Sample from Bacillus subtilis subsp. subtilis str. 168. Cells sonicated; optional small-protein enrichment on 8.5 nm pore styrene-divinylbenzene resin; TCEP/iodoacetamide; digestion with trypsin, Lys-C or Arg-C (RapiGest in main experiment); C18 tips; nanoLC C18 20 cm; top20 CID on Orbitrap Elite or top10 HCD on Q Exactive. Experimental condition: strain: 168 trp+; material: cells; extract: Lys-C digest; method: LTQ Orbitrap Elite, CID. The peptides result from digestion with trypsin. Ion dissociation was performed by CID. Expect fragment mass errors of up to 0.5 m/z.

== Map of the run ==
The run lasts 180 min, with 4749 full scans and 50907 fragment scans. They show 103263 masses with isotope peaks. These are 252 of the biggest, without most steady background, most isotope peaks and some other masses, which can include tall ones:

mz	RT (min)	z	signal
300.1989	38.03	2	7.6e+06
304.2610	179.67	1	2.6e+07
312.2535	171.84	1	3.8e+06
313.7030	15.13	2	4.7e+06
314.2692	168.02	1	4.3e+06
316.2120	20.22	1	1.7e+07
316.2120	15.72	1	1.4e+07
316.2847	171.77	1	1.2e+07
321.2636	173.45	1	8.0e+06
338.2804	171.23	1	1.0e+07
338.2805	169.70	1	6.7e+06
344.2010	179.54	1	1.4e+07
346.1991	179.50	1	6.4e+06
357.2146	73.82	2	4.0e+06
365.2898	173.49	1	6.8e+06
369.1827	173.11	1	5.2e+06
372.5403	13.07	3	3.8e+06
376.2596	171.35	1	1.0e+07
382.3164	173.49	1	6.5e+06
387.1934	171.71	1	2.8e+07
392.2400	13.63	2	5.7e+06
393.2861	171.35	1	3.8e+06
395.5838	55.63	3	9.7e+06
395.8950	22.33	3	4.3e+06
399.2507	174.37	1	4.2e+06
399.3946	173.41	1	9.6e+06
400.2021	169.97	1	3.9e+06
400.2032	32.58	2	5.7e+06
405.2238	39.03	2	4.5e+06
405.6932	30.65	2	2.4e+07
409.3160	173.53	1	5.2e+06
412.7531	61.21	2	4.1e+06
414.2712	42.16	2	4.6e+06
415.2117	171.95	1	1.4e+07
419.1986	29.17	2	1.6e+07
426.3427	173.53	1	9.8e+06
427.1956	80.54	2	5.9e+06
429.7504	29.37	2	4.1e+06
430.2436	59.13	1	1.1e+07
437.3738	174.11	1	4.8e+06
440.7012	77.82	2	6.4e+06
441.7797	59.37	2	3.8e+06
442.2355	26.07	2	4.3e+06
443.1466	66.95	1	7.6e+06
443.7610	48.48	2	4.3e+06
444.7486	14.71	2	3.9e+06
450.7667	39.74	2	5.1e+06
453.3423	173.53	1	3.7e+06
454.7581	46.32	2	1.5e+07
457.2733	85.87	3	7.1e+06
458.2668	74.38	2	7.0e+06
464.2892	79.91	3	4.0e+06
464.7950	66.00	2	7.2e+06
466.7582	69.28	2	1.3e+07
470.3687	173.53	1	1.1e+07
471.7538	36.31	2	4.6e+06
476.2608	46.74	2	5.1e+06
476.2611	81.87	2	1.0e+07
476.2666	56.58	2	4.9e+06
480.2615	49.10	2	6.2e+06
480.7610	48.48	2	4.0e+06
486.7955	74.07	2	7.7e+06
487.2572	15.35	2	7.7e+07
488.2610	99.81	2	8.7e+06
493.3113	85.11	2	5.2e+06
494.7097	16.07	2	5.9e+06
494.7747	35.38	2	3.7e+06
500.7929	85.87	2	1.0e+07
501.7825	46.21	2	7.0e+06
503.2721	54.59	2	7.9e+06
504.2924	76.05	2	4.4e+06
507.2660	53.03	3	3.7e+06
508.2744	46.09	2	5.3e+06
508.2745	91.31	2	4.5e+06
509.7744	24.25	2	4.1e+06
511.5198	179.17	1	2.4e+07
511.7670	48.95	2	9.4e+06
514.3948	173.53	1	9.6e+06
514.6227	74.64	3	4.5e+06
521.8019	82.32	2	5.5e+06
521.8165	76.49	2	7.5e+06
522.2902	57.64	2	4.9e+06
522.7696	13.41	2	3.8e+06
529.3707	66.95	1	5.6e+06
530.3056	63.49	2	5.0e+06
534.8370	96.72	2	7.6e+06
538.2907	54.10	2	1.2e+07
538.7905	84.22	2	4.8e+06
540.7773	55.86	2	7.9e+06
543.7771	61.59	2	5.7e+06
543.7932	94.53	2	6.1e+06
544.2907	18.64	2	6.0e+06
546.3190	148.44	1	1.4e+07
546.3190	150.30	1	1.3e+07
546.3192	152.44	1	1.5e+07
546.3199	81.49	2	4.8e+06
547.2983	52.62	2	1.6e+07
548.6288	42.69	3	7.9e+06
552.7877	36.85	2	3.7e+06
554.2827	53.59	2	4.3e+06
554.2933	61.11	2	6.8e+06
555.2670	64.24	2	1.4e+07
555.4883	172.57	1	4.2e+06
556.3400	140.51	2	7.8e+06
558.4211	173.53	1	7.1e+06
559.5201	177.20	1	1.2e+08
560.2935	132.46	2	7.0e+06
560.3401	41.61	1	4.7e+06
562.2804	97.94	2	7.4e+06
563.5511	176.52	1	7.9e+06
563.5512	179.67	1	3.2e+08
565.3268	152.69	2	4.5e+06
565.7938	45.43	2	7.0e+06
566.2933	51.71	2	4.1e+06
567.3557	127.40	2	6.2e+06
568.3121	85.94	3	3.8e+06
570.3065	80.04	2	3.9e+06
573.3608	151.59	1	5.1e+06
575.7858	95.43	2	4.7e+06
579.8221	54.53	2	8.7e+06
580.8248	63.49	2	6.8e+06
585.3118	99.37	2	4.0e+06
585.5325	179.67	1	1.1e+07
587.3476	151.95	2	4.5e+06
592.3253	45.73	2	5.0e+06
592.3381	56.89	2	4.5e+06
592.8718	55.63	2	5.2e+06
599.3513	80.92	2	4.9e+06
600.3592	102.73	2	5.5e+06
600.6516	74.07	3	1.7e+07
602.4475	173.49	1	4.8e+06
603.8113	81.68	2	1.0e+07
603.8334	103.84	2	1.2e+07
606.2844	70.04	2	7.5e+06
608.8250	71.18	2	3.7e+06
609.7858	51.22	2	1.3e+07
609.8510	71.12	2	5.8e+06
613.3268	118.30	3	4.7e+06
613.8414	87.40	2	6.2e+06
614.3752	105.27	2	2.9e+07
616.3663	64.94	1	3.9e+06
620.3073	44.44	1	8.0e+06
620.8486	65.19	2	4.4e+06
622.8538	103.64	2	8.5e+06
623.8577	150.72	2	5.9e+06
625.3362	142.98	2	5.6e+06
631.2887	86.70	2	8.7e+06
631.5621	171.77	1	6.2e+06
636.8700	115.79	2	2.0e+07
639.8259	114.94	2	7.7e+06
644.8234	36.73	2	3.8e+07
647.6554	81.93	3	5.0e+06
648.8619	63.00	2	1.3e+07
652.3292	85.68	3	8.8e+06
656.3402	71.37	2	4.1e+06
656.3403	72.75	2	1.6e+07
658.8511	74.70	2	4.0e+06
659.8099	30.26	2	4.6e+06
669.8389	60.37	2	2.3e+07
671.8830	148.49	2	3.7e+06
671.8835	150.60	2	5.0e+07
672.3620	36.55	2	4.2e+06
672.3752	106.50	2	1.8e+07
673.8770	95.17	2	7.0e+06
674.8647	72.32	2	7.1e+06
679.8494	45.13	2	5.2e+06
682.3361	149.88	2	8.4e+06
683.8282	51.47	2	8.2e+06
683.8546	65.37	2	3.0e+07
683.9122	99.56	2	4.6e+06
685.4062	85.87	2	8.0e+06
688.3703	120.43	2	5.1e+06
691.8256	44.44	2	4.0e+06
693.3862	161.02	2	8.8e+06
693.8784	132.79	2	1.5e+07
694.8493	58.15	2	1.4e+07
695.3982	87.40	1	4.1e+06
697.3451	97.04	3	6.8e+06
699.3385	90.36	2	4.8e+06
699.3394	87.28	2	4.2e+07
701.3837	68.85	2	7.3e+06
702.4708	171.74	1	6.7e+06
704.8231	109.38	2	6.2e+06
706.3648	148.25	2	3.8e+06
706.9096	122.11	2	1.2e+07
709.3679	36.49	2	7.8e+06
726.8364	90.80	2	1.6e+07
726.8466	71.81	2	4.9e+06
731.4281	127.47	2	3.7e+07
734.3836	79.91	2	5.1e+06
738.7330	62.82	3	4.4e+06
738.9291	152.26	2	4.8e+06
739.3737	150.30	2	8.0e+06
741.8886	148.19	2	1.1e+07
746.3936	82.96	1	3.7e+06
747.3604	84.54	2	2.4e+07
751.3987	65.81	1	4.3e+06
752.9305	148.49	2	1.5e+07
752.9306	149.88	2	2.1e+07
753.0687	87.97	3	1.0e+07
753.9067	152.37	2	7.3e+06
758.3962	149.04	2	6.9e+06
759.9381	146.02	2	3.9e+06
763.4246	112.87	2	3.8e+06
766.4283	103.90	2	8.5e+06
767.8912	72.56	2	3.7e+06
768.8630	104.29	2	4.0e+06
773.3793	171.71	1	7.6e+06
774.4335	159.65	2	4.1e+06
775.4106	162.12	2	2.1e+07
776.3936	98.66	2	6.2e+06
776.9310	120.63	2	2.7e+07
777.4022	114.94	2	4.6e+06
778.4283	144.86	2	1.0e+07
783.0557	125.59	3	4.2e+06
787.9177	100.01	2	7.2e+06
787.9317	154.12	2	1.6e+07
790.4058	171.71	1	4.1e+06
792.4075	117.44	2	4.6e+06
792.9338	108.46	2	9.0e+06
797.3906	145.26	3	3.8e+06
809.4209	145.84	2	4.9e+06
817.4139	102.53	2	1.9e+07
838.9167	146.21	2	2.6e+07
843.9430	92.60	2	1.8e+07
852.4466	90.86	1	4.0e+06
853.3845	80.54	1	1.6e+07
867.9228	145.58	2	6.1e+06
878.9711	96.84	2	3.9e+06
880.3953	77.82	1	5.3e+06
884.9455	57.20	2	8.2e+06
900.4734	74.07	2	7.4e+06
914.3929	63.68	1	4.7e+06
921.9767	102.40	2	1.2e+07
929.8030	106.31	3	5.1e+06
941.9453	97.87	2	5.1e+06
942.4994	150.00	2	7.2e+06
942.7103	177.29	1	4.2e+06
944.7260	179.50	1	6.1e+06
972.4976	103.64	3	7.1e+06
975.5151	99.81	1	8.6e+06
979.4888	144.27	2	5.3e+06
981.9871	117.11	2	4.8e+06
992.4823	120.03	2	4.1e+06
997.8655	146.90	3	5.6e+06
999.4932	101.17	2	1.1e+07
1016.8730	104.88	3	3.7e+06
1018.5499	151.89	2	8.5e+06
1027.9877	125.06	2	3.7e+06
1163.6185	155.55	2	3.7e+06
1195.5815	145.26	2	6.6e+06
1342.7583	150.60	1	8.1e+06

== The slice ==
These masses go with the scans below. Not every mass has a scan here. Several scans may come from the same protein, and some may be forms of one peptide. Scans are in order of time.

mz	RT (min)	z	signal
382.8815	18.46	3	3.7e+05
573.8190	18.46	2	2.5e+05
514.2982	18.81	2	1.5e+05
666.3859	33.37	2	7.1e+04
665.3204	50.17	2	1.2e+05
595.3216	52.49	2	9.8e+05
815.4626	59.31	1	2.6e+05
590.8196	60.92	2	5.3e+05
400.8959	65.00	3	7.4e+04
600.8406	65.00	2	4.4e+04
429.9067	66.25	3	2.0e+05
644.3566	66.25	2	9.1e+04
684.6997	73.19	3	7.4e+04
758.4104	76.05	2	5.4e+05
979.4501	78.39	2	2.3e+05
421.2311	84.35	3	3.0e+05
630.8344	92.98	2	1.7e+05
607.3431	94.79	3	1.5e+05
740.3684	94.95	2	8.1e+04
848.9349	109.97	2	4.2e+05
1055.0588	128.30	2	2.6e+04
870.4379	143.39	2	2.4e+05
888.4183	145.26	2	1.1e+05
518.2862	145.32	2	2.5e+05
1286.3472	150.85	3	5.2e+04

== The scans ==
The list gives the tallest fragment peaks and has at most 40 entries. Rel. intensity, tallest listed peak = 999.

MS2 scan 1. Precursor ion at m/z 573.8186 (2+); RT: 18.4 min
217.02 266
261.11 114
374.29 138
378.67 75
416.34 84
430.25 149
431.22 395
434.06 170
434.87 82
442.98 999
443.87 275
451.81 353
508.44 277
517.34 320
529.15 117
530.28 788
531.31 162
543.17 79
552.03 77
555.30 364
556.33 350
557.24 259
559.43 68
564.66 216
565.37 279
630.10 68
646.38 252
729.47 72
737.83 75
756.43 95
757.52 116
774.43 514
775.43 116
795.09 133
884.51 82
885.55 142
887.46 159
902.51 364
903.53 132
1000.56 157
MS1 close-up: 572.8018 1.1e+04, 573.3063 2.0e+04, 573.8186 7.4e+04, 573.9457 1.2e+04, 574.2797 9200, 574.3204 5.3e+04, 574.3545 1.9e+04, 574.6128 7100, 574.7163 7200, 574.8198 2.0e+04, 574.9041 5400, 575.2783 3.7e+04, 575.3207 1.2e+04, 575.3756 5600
Assigned peaks:
y3+ 416.34
y4+ 517.34
y5+ 646.38
y6+ 774.43
y7+ 902.51
y7++ 451.81
y8++ 508.44
b5+ 630.10
b7+ 887.46
b8+ 1000.56
y6-H2O+ 756.43
y6-H2O++ 378.67
y7-H2O+ 884.51
y7-NH3+ 885.55
a2+ 217.02
parent-H2O++ 564.66
y6+ iso1 775.43
y7+ iso1 903.53
Call: MIQQETRLK, probability 99%
Protein: Large ribosomal subunit protein uL14 (rplN, P12875)

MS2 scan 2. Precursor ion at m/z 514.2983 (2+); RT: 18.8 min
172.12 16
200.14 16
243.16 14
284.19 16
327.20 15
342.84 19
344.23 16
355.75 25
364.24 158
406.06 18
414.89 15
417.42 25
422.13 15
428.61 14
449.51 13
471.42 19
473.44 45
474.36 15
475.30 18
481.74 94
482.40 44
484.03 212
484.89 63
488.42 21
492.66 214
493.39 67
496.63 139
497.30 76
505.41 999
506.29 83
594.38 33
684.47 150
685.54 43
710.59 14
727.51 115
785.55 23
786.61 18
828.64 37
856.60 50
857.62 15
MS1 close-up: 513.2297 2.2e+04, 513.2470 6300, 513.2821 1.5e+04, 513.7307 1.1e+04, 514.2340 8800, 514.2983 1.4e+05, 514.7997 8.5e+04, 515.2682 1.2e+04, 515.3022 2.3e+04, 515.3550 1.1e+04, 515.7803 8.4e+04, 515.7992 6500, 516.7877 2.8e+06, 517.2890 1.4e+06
Assigned peaks:
y4+ 473.44
y7+ 684.47
y8+ 785.55
y9+ 856.60
parent-H2O++ 505.41
y4+ iso1 474.36
y7+ iso1 685.54
y9+ iso1 857.62
Call: [Carbamyl]-QATPGGVVKK, probability 35% or anything else, probability 65%
Protein: Large ribosomal subunit protein uL14 (rplN, P12875), if the peptide is right

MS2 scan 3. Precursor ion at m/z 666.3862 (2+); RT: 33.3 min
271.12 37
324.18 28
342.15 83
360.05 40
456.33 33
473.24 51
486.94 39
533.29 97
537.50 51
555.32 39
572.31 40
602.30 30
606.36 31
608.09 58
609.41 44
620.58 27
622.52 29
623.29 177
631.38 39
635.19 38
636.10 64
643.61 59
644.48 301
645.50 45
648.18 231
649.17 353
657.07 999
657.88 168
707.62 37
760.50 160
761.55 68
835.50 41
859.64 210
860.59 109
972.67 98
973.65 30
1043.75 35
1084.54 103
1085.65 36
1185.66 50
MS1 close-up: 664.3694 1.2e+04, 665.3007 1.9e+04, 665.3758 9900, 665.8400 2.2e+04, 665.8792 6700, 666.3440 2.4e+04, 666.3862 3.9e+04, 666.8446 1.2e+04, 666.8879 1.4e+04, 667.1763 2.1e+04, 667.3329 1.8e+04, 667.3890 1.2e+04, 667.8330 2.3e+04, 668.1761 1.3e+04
Assigned peaks:
y7+ 760.50
y8+ 859.64
y9+ 972.67
y9++ 486.94
y10+ 1043.75
y12++ 609.41
b4+ 360.05
b5+ 473.24
b6+ 572.31
b11+ 1084.54
b12+ 1185.66
b3-H2O+ 271.12
b4-H2O+ 342.15
b6-NH3+ 555.32
parent-H2O++ 657.07
y7+ iso1 761.55
y8+ iso1 860.59
y9+ iso1 973.65
b11+ iso1 1085.65
Call: [Carbamidomethyl]-GSSAIVVGRSITK, probability 80% or anything else, probability 20%
Protein: Orotidine 5'-phosphate decarboxylase (pyrF, P25971), if the peptide is right

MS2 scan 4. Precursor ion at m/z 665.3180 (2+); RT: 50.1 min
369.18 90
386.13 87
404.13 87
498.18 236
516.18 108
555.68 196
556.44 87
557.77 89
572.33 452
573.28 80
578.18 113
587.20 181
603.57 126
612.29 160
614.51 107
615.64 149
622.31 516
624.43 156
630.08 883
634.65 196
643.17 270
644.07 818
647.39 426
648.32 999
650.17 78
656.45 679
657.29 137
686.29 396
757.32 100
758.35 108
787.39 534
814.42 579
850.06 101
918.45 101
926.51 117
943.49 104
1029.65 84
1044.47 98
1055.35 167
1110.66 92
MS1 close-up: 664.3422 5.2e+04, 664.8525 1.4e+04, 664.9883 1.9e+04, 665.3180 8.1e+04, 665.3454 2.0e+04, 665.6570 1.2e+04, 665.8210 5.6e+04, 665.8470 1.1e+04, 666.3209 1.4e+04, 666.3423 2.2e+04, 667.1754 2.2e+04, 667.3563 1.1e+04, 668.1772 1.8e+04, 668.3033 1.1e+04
Assigned peaks: -
Call: unknown

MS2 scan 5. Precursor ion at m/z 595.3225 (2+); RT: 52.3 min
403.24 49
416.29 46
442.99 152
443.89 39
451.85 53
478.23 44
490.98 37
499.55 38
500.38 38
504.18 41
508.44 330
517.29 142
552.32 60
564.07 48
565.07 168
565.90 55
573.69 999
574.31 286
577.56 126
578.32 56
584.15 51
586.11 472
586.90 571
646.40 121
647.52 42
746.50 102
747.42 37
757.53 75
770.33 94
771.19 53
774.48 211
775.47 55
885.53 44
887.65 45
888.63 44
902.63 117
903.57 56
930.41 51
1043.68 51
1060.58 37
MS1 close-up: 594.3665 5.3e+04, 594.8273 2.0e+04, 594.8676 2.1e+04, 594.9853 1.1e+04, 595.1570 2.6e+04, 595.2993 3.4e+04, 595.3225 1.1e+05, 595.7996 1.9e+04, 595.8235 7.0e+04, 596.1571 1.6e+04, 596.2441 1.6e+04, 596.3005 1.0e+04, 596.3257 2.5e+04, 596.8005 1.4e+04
Relative to scan 1, the neutral mass is about 43.01 Da heavier. The peaks in common include that scan's y4+, y5+, y6+, y7+, y7++ and y8++. Shifted by that mass: that scan's b7+ to 930.41, b8+ to 1043.68.
Assigned peaks:
y4+ 517.29
y5+ 646.40
y6+ 774.48
y7+ 902.63
y7++ 451.85
y8++ 508.44
b7+ 930.41
b8+ 1043.68
y7-NH3+ 885.53
y7-H2O++ 442.99
parent-H2O++ 586.11
y5+ iso1 647.52
y6+ iso1 775.47
y7+ iso1 903.57
Call: [Carbamyl]-MIQQETRLK, probability 85% or anything else, probability 15%
Protein: Large ribosomal subunit protein uL14 (rplN, P12875)

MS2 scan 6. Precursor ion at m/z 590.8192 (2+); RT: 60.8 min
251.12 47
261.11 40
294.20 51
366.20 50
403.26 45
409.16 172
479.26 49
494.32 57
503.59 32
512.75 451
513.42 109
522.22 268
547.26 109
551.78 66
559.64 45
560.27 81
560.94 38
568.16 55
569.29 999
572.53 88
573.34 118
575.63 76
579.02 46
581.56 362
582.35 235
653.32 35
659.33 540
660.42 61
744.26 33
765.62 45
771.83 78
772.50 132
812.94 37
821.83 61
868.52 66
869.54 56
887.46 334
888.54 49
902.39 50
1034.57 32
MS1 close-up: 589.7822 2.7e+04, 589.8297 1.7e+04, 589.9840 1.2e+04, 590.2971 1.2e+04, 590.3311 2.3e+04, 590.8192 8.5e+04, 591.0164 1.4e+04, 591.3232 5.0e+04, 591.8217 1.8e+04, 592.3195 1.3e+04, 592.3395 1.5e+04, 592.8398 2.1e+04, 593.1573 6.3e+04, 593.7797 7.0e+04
Assigned peaks:
y2+ 261.11
y6+ 659.33
y7+ 772.50
y8+ 887.46
y9++ 512.75
b2+ 294.20
b3+ 409.16
b4+ 522.22
b9+ 1034.57
b8-H2O+ 902.39
a4+ 494.32
parent-H2O++ 581.56
y6+ iso1 660.42
y8+ iso1 888.54
Call: [Carbamyl]-LHDIPTTVNK, probability 90%
Protein: Orotidine 5'-phosphate decarboxylase (pyrF, P25971)

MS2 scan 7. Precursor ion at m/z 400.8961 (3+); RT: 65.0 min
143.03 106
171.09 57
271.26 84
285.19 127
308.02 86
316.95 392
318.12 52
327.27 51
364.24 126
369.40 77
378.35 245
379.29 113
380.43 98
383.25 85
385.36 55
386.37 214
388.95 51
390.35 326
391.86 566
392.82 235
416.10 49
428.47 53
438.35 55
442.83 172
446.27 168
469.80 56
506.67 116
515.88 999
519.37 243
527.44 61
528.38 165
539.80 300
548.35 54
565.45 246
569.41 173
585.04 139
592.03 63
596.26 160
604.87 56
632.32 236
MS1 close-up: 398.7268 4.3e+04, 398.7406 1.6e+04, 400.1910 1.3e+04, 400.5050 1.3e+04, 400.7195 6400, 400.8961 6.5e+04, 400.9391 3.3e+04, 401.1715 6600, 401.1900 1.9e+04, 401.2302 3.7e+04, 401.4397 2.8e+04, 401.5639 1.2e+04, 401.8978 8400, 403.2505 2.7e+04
Assigned peaks:
y4+ 446.27
y5+ 632.32
y5++ 316.95
y8++ 515.88
y9++ 565.45
b2+ 171.09
b3+ 327.27
b5+ 569.41
b5++ 285.19
b6++ 378.35
b7++ 442.83
a2+ 143.03
Call: AVRLEWEGIK, probability 99%
Protein: Orotidine 5'-phosphate decarboxylase (pyrF, P25971)

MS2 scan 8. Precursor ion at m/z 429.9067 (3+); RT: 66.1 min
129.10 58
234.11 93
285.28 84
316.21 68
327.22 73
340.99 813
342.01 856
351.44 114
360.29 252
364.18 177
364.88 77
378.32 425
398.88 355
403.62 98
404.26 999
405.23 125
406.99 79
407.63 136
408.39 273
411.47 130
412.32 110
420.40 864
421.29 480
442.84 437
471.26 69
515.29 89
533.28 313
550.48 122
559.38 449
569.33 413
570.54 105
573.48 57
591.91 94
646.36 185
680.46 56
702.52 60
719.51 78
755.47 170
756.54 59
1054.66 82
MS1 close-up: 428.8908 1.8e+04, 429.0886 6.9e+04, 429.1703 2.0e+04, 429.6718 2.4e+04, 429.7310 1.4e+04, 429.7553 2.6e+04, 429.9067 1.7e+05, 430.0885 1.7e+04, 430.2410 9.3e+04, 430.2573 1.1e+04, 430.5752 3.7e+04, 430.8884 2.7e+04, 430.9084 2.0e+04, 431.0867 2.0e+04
Relative to scan 7, this peptide measures about 87.03 Da heavier. Shared peaks include scan 7's b3+, b5+, b5++, b6++ and b7++. Shifted by that mass, divided by the ion's charge: scan 7's y4+ to 533.28 (y5+ here), y5+ to 719.51 (y6+ here), y5++ to 360.29 (y6++ here), y8++ to 559.38 (y9++ here).
Assigned peaks:
y2+ 234.11
y4+ 404.26
y5+ 533.28
y6+ 719.51
y6++ 360.29
y9++ 559.38
b3+ 327.22
b5+ 569.33
b5++ 285.28
b6+ 755.47
b6++ 378.32
b7++ 442.84
b8++ 471.26
b9+ 1054.66
b10++ 591.91
y5-H2O+ 515.29
y6-H2O++ 351.44
y9-H2O++ 550.48
y4+ iso1 405.23
b6+ iso1 756.54
Call: AVRLEWEGIKS, probability 99%
Protein: Orotidine 5'-phosphate decarboxylase (pyrF, P25971)

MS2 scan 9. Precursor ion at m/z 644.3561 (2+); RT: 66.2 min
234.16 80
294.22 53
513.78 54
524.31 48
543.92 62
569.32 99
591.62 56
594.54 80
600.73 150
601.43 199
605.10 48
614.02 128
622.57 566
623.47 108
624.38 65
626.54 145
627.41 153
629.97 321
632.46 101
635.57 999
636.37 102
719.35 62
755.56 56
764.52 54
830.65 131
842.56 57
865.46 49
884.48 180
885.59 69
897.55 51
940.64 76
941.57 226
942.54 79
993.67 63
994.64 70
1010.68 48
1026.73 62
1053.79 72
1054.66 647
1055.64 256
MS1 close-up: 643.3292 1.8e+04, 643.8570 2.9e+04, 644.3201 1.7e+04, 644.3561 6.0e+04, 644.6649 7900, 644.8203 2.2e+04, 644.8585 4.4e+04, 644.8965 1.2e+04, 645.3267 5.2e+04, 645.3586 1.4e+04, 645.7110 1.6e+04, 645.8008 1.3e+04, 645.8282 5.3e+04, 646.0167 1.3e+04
Same neutral mass as scan 8, at another charge and at about the same time. The peaks in common include scan 8's b5+, b6+, b9+, y2+ and y6+.
Assigned peaks:
y2+ 234.16
y6+ 719.35
b5+ 569.32
b6+ 755.56
b7+ 884.48
b8+ 941.57
b9+ 1054.66
parent-H2O++ 635.57
b7+ iso1 885.59
b8+ iso1 942.54
b9+ iso1 1055.64
Call: AVRLEWEGIKS, probability 99%
Protein: Orotidine 5'-phosphate decarboxylase (pyrF, P25971)

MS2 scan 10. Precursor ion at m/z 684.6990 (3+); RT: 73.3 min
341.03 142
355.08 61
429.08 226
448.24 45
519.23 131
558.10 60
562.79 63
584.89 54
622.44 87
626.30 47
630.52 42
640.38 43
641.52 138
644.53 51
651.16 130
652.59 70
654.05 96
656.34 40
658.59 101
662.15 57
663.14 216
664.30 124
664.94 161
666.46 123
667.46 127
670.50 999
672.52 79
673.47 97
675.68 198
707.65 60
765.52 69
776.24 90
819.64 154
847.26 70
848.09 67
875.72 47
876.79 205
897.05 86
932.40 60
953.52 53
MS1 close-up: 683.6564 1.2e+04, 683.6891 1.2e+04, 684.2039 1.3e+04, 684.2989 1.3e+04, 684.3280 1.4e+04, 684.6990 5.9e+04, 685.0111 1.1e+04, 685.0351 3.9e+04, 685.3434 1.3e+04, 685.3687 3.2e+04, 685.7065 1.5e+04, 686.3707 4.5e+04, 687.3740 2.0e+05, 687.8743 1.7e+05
Assigned peaks:
y6+ 658.59
y10++ 558.10
y12++ 651.16
y13++ 707.65
y14++ 776.24
y15++ 819.64
y16++ 876.79
b17++ 897.05
b18++ 953.52
y17+++ or b6-NH3+ 622.44
y18+++ or y6-NH3+ 641.52
Call: [Carbamyl]-SGLNSHISVRQGDGLEVIK, probability 80% or anything else, probability 20%
Protein: tRNA (adenine(22)-N(1))-methyltransferase (trmK, P54471), if the peptide is right

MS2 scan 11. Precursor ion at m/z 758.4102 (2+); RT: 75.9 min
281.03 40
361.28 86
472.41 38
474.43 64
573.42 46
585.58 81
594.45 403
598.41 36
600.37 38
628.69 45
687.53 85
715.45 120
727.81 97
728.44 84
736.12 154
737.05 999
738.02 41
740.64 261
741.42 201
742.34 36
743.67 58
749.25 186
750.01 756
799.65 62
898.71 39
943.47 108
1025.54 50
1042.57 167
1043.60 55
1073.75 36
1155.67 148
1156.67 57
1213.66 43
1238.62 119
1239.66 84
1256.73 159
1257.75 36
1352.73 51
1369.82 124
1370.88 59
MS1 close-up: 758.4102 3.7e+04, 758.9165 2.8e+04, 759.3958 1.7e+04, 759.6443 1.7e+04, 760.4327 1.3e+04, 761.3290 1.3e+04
Assigned peaks:
y3+ 361.28
y4+ 474.43
y5+ 573.42
y10+ 1073.75
y11++ 594.45
y13++ 687.53
b9+ 943.47
b9++ 472.41
b10+ 1042.57
b11+ 1155.67
b12+ 1256.73
b13+ 1369.82
y11-H2O++ 585.58
b10-NH3+ 1025.54
b12-H2O+ 1238.62
b13-NH3+ 1352.73
parent-H2O++ 749.25
b10+ iso1 1043.60
b11+ iso1 1156.67
b12+ iso1 1257.75
b13+ iso1 1370.88
Call: [Carbamyl]-VADNSGAREVLTIK, probability 90%
Protein: Large ribosomal subunit protein uL14 (rplN, P12875)

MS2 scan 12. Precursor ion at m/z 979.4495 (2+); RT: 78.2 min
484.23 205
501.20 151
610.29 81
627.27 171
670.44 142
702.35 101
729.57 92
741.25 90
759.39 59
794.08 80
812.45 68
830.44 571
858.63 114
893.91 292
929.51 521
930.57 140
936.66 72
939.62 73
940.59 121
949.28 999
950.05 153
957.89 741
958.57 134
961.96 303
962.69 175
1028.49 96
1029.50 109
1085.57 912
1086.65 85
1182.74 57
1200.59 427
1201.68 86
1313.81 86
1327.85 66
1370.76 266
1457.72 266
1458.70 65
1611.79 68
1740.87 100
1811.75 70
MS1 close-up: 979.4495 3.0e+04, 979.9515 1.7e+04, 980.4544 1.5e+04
Assigned peaks:
y6+ 670.44
y7+ 830.44
y8+ 929.51
y9+ 1028.49
y10+ 1085.57
y11+ 1200.59
y12+ 1313.81
y13+ 1370.76
y14+ 1457.72
y14++ 729.57
y15++ 794.08
y16++ 858.63
y17++ 893.91
b4+ 501.20
b10+ 1029.50
b15+ 1611.79
b16+ 1740.87
b17+ 1811.75
y7-H2O+ 812.45
y11-H2O+ 1182.74
b6-H2O+ 627.27
b7-NH3+ 741.25
b4-NH3+ or y4+ 484.23
y8+ iso1 930.57
y10+ iso1 1086.65
y11+ iso1 1201.68
y14+ iso1 1458.70
Call: [Carbamyl]-QAEESGLDGVVC[Carbamidomethyl]SVHEAK, probability 90%
Protein: Orotidine 5'-phosphate decarboxylase (pyrF, P25971)

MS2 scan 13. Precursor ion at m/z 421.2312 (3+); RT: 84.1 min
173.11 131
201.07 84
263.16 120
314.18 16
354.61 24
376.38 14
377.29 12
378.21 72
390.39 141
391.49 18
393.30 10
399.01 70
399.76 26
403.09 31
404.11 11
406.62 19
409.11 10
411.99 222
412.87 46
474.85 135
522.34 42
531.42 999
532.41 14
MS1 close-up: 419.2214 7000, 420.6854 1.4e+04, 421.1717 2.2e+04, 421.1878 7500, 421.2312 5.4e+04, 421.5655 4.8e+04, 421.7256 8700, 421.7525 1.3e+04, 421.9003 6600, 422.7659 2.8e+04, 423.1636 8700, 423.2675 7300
Assigned peaks:
y8++ 474.85
y9++ 531.42
y9+++ 354.61
b2+ 201.07
y9-H2O++ 522.34
a2+ 173.11
Call: SLIDTVVHYSK, probability 60% or anything else, probability 40%
Protein: Orotidine 5'-phosphate decarboxylase (pyrF, P25971), if the peptide is right

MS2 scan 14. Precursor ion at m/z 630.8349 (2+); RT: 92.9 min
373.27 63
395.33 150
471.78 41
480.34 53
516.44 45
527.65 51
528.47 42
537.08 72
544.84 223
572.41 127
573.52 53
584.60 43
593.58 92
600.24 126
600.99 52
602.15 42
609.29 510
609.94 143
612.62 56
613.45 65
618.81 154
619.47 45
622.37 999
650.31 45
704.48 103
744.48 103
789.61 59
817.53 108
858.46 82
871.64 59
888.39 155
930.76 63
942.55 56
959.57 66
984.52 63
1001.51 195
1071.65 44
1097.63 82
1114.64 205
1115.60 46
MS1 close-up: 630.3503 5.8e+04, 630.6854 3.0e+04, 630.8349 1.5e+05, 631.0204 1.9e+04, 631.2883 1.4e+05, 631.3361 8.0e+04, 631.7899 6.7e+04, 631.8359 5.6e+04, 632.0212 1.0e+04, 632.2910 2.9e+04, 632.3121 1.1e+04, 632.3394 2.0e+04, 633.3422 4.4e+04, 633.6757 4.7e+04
Assigned peaks:
y3+ 373.27
y6+ 789.61
y6++ 395.33
y9++ 544.84
b7+ 888.39
b8+ 1001.51
b9+ 1114.64
y9-NH3+ 1071.65
b8-NH3+ 984.52
b9-NH3+ 1097.63
b9+ iso1 1115.60
Call: [Carbamyl]-ELADRMELLK, probability 90%
Protein: tRNA (adenine(22)-N(1))-methyltransferase (trmK, P54471)

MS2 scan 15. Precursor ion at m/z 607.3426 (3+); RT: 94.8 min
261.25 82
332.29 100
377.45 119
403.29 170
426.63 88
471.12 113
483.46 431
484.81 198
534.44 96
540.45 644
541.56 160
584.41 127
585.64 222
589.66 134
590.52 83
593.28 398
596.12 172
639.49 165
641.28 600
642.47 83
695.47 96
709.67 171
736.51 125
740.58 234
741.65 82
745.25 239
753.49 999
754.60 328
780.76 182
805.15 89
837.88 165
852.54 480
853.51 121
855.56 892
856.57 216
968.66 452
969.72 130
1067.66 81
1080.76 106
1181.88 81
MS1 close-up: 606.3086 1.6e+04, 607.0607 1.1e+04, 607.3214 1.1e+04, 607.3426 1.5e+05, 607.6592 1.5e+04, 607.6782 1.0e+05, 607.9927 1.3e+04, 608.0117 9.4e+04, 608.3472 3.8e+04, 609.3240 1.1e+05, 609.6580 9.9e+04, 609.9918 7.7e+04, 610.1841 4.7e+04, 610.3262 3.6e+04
Assigned peaks:
y3+ 261.25
y4+ 332.29
y5+ 403.29
y6+ 540.45
y7+ 639.49
y8+ 753.49
y8++ 377.45
y9+ 852.54
y9++ 426.63
y10++ 483.46
y11+ 1080.76
b5+ 584.41
b7+ 740.58
b8+ 855.56
b9+ 968.66
b9++ 484.81
b10+ 1067.66
b10++ 534.44
b11+ 1181.88
b12++ 641.28
b13++ 709.67
b14++ 745.25
b15++ 780.76
b17++ 837.88
y6+ iso1 541.56
b7+ iso1 741.65
y9+ iso1 853.51
b8+ iso1 856.57
b9+ iso1 969.72
Call: [Carbamyl]-RLASLGVDLVNVHAAGGK, probability 80% or anything else, probability 20%
Protein: Orotidine 5'-phosphate decarboxylase (pyrF, P25971), if the peptide is right

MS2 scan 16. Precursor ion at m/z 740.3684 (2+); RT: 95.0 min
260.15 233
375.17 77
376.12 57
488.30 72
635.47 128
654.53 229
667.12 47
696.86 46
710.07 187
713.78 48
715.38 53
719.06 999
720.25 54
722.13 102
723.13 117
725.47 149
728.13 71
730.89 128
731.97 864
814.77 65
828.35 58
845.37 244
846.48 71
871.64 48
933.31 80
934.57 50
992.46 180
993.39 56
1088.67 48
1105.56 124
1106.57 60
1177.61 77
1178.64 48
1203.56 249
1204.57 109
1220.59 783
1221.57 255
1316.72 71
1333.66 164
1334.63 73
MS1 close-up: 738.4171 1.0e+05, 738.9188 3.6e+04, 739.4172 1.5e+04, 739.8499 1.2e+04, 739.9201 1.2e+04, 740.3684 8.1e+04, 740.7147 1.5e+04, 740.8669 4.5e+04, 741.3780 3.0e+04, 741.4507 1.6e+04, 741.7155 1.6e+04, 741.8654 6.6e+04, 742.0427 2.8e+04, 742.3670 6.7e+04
Assigned peaks:
y2+ 260.15
y3+ 375.17
y4+ 488.30
y5+ 635.47
y10++ 654.53
b6+ 845.37
b7+ 992.46
b8+ 1105.56
b9+ 1220.59
b10+ 1333.66
b5-NH3+ 715.38
b6-NH3+ 828.35
b9-NH3+ 1203.56
b10-NH3+ 1316.72
b6+ iso1 846.48
b7+ iso1 993.39
b8+ iso1 1106.57
b9-NH3+ iso1 1204.57
b9+ iso1 1221.57
b10+ iso1 1334.63
Call: [Carbamyl]-ERNC[Carbamidomethyl]ELFLDLK, probability 85% or anything else, probability 15%
Protein: Orotidine 5'-phosphate decarboxylase (pyrF, P25971)

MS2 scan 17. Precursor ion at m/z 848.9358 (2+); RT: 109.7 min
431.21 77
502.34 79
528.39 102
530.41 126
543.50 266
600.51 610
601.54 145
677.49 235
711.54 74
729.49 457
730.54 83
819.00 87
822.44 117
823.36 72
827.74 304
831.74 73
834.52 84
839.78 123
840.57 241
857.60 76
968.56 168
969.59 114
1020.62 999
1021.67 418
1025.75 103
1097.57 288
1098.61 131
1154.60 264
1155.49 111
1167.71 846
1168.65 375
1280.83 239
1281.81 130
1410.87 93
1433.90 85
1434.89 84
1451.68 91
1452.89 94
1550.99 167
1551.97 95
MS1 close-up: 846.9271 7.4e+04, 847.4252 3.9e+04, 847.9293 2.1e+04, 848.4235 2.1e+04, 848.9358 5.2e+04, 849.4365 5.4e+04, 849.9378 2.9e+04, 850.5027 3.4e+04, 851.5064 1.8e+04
Assigned peaks:
y5+ 543.50
y6+ 600.51
y7+ 729.49
y8+ 857.60
y9+ 1020.62
y10+ 1167.71
y11+ 1280.83
b5+ 530.41
b6+ 677.49
b8+ 968.56
b9+ 1097.57
b10+ 1154.60
b13+ 1451.68
b14+ 1550.99
y7-H2O+ 711.54
b7-H2O+ 822.44
b13-H2O+ 1433.90
a5+ 502.34
y6+ iso1 601.54
y7+ iso1 730.54
b7-H2O+ iso1 823.36
b8+ iso1 969.59
y9+ iso1 1021.67
b9+ iso1 1098.61
b10+ iso1 1155.49
y10+ iso1 1168.65
y11+ iso1 1281.81
b13-H2O+ iso1 1434.89
b14+ iso1 1551.97
Call: VGMELFYQEGPSIVK, probability 99%
Protein: Orotidine 5'-phosphate decarboxylase (pyrF, P25971)

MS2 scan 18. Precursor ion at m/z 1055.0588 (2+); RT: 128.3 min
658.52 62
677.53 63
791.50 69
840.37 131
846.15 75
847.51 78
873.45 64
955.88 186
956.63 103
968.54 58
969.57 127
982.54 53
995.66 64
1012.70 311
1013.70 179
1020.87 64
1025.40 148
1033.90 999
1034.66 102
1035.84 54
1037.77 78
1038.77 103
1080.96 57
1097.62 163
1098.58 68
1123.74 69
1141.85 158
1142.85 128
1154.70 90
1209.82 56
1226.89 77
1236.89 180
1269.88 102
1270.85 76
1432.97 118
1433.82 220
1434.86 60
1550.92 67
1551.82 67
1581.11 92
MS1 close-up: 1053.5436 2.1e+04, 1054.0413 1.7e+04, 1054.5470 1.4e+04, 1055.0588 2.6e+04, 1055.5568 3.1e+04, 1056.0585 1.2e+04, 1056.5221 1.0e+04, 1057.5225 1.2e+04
Assigned peaks:
y5+ 658.52
y8+ 955.88
y9+ 1012.70
y10+ 1141.85
y11+ 1269.88
y12+ 1432.97
b6+ 677.53
b7+ 840.37
b8+ 968.54
b9+ 1097.62
b10+ 1154.70
b14+ 1550.92
y9-NH3+ 995.66
y10-H2O+ 1123.74
b13-H2O+ 1433.82
y9+ iso1 1013.70
b9+ iso1 1098.58
y10+ iso1 1142.85
y11+ iso1 1270.85
b14+ iso1 1551.82
Call: VGMELFYQEGPSIVK[Carbamyl]QLK, probability 40% or anything else, probability 60%
Protein: Orotidine 5'-phosphate decarboxylase (pyrF, P25971), if the peptide is right

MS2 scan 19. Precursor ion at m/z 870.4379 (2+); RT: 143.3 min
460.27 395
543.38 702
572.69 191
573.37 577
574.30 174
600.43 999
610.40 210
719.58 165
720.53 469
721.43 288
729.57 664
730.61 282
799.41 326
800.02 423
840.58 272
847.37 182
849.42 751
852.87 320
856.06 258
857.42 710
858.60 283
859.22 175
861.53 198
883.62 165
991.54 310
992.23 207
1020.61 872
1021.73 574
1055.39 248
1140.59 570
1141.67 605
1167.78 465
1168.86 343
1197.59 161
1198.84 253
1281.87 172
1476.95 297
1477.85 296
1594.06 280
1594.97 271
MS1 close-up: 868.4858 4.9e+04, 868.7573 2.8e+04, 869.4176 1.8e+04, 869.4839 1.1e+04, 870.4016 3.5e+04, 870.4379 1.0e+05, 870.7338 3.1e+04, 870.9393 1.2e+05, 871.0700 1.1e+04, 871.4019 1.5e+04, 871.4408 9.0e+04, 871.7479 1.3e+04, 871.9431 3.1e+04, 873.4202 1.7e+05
Relative to scan 17, the neutral mass is about 43.00 Da heavier. Recurring here: scan 17's y5+, y6+, y7+, y8+, y9+ and y10+. Moved by the same mass: that scan's b5+ to 573.37, b6+ to 720.53, b9+ to 1140.59, b10+ to 1197.59.
Assigned peaks:
y5+ 543.38
y6+ 600.43
y7+ 729.57
y8+ 857.42
y9+ 1020.61
y10+ 1167.78
y14++ 799.41
b4+ 460.27
b5+ 573.37
b6+ 720.53
b7+ 883.62
b9+ 1140.59
b10+ 1197.59
y8-NH3+ 840.58
parent-H2O++ 861.53
b5+ iso1 574.30
b6+ iso1 721.43
y7+ iso1 730.61
y8+ iso1 858.60
y9+ iso1 1021.73
y10+ iso1 1168.86
Call: [Carbamyl]-VGMELFYQEGPSIVK, probability 90%
Protein: Orotidine 5'-phosphate decarboxylase (pyrF, P25971)

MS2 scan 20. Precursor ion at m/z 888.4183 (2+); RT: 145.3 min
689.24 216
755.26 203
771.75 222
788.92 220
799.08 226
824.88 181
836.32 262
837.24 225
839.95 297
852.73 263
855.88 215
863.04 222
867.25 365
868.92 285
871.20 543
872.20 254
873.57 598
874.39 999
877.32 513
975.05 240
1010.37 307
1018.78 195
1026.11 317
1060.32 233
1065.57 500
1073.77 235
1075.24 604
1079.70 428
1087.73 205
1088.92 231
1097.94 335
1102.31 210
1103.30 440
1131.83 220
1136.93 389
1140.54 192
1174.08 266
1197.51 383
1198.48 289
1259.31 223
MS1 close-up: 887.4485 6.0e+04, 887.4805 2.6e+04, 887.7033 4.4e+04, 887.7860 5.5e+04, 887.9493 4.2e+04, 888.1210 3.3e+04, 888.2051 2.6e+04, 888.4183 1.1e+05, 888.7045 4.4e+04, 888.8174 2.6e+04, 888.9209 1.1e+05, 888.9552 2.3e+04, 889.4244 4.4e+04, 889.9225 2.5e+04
Assigned peaks: -
Call: not identified

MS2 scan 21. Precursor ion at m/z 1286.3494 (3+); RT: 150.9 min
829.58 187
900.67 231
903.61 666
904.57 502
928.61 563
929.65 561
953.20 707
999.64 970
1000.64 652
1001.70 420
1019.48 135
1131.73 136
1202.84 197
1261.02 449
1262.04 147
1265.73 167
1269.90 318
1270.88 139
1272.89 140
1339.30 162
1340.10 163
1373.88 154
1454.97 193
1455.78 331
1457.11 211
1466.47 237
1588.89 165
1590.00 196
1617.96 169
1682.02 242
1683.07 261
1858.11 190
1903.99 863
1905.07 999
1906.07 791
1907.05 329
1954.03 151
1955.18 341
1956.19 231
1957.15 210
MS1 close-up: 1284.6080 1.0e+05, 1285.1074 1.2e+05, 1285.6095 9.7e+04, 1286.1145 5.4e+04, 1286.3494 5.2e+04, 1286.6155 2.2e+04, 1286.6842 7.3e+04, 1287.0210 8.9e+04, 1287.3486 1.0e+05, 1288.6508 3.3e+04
Assigned peaks:
y8+ 903.61
y10+ 1131.73
y14+ 1588.89
y17+ 1903.99
b8+ 829.58
b9+ 928.61
b10+ 999.64
b15+ 1454.97
b19+ 1954.03
a9+ 900.67
b10+ iso1 1000.64
y14+ iso1 1590.00
y17+ iso1 1905.07
Call: [Carbamyl]-AVAIARGFVAPSGVDLIC[Carbamidomethyl]IPAFTDIQIDGEERTAIK, probability 25% or anything else, probability 75%
Protein: Stage V sporulation protein S (spoVS, P45693), if the peptide is right

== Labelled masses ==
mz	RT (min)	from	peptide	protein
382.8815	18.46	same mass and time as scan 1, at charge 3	MIQQETRLK	rplN
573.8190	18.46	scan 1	MIQQETRLK	rplN
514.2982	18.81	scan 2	[Carbamyl]-QATPGGVVKK (only a guess)	rplN, if the peptide is right
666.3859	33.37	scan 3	[Carbamidomethyl]-GSSAIVVGRSITK (uncertain)	pyrF, if the peptide is right
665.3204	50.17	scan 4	no label	-
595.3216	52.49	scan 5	[Carbamyl]-MIQQETRLK	rplN
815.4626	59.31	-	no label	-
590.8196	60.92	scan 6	[Carbamyl]-LHDIPTTVNK	pyrF
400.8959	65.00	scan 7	AVRLEWEGIK	pyrF
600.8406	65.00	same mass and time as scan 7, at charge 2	AVRLEWEGIK	pyrF
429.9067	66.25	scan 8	AVRLEWEGIKS	pyrF
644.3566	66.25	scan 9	AVRLEWEGIKS	pyrF
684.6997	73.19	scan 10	[Carbamyl]-SGLNSHISVRQGDGLEVIK (uncertain)	trmK, if the peptide is right
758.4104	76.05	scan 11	[Carbamyl]-VADNSGAREVLTIK	rplN
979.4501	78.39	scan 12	[Carbamyl]-QAEESGLDGVVC[Carbamidomethyl]SVHEAK	pyrF
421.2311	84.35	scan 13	SLIDTVVHYSK (uncertain)	pyrF, if the peptide is right
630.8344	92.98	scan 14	[Carbamyl]-ELADRMELLK	trmK
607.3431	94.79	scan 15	[Carbamyl]-RLASLGVDLVNVHAAGGK (uncertain)	pyrF, if the peptide is right
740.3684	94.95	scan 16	[Carbamyl]-ERNC[Carbamidomethyl]ELFLDLK	pyrF
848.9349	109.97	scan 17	VGMELFYQEGPSIVK	pyrF
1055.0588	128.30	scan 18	VGMELFYQEGPSIVK[Carbamyl]QLK (only a guess)	pyrF, if the peptide is right
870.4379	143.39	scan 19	[Carbamyl]-VGMELFYQEGPSIVK	pyrF
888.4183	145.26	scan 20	no label	-
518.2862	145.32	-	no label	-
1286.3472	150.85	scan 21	[Carbamyl]-AVAIARGFVAPSGVDLIC[Carbamidomethyl]IPAFTDIQIDGEERTAIK (only a guess)	spoVS, if the peptide is right

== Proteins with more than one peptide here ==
- Scans 1, 5 and 11: 2 peptides of Large ribosomal subunit protein uL14 (rplN, P12875). These scans cover residues 1-23 of its 122 residues. Scan 2 may belong here too.
- Scans 6, 7, 8, 9, 12, 16, 17 and 19: 6 peptides of Orotidine 5'-phosphate decarboxylase (pyrF, P25971). These scans cover residues 34-48, 52-72, 150-167 and 229-239 of its 239 residues. Scans 3, 13, 15 and 18 may belong here too.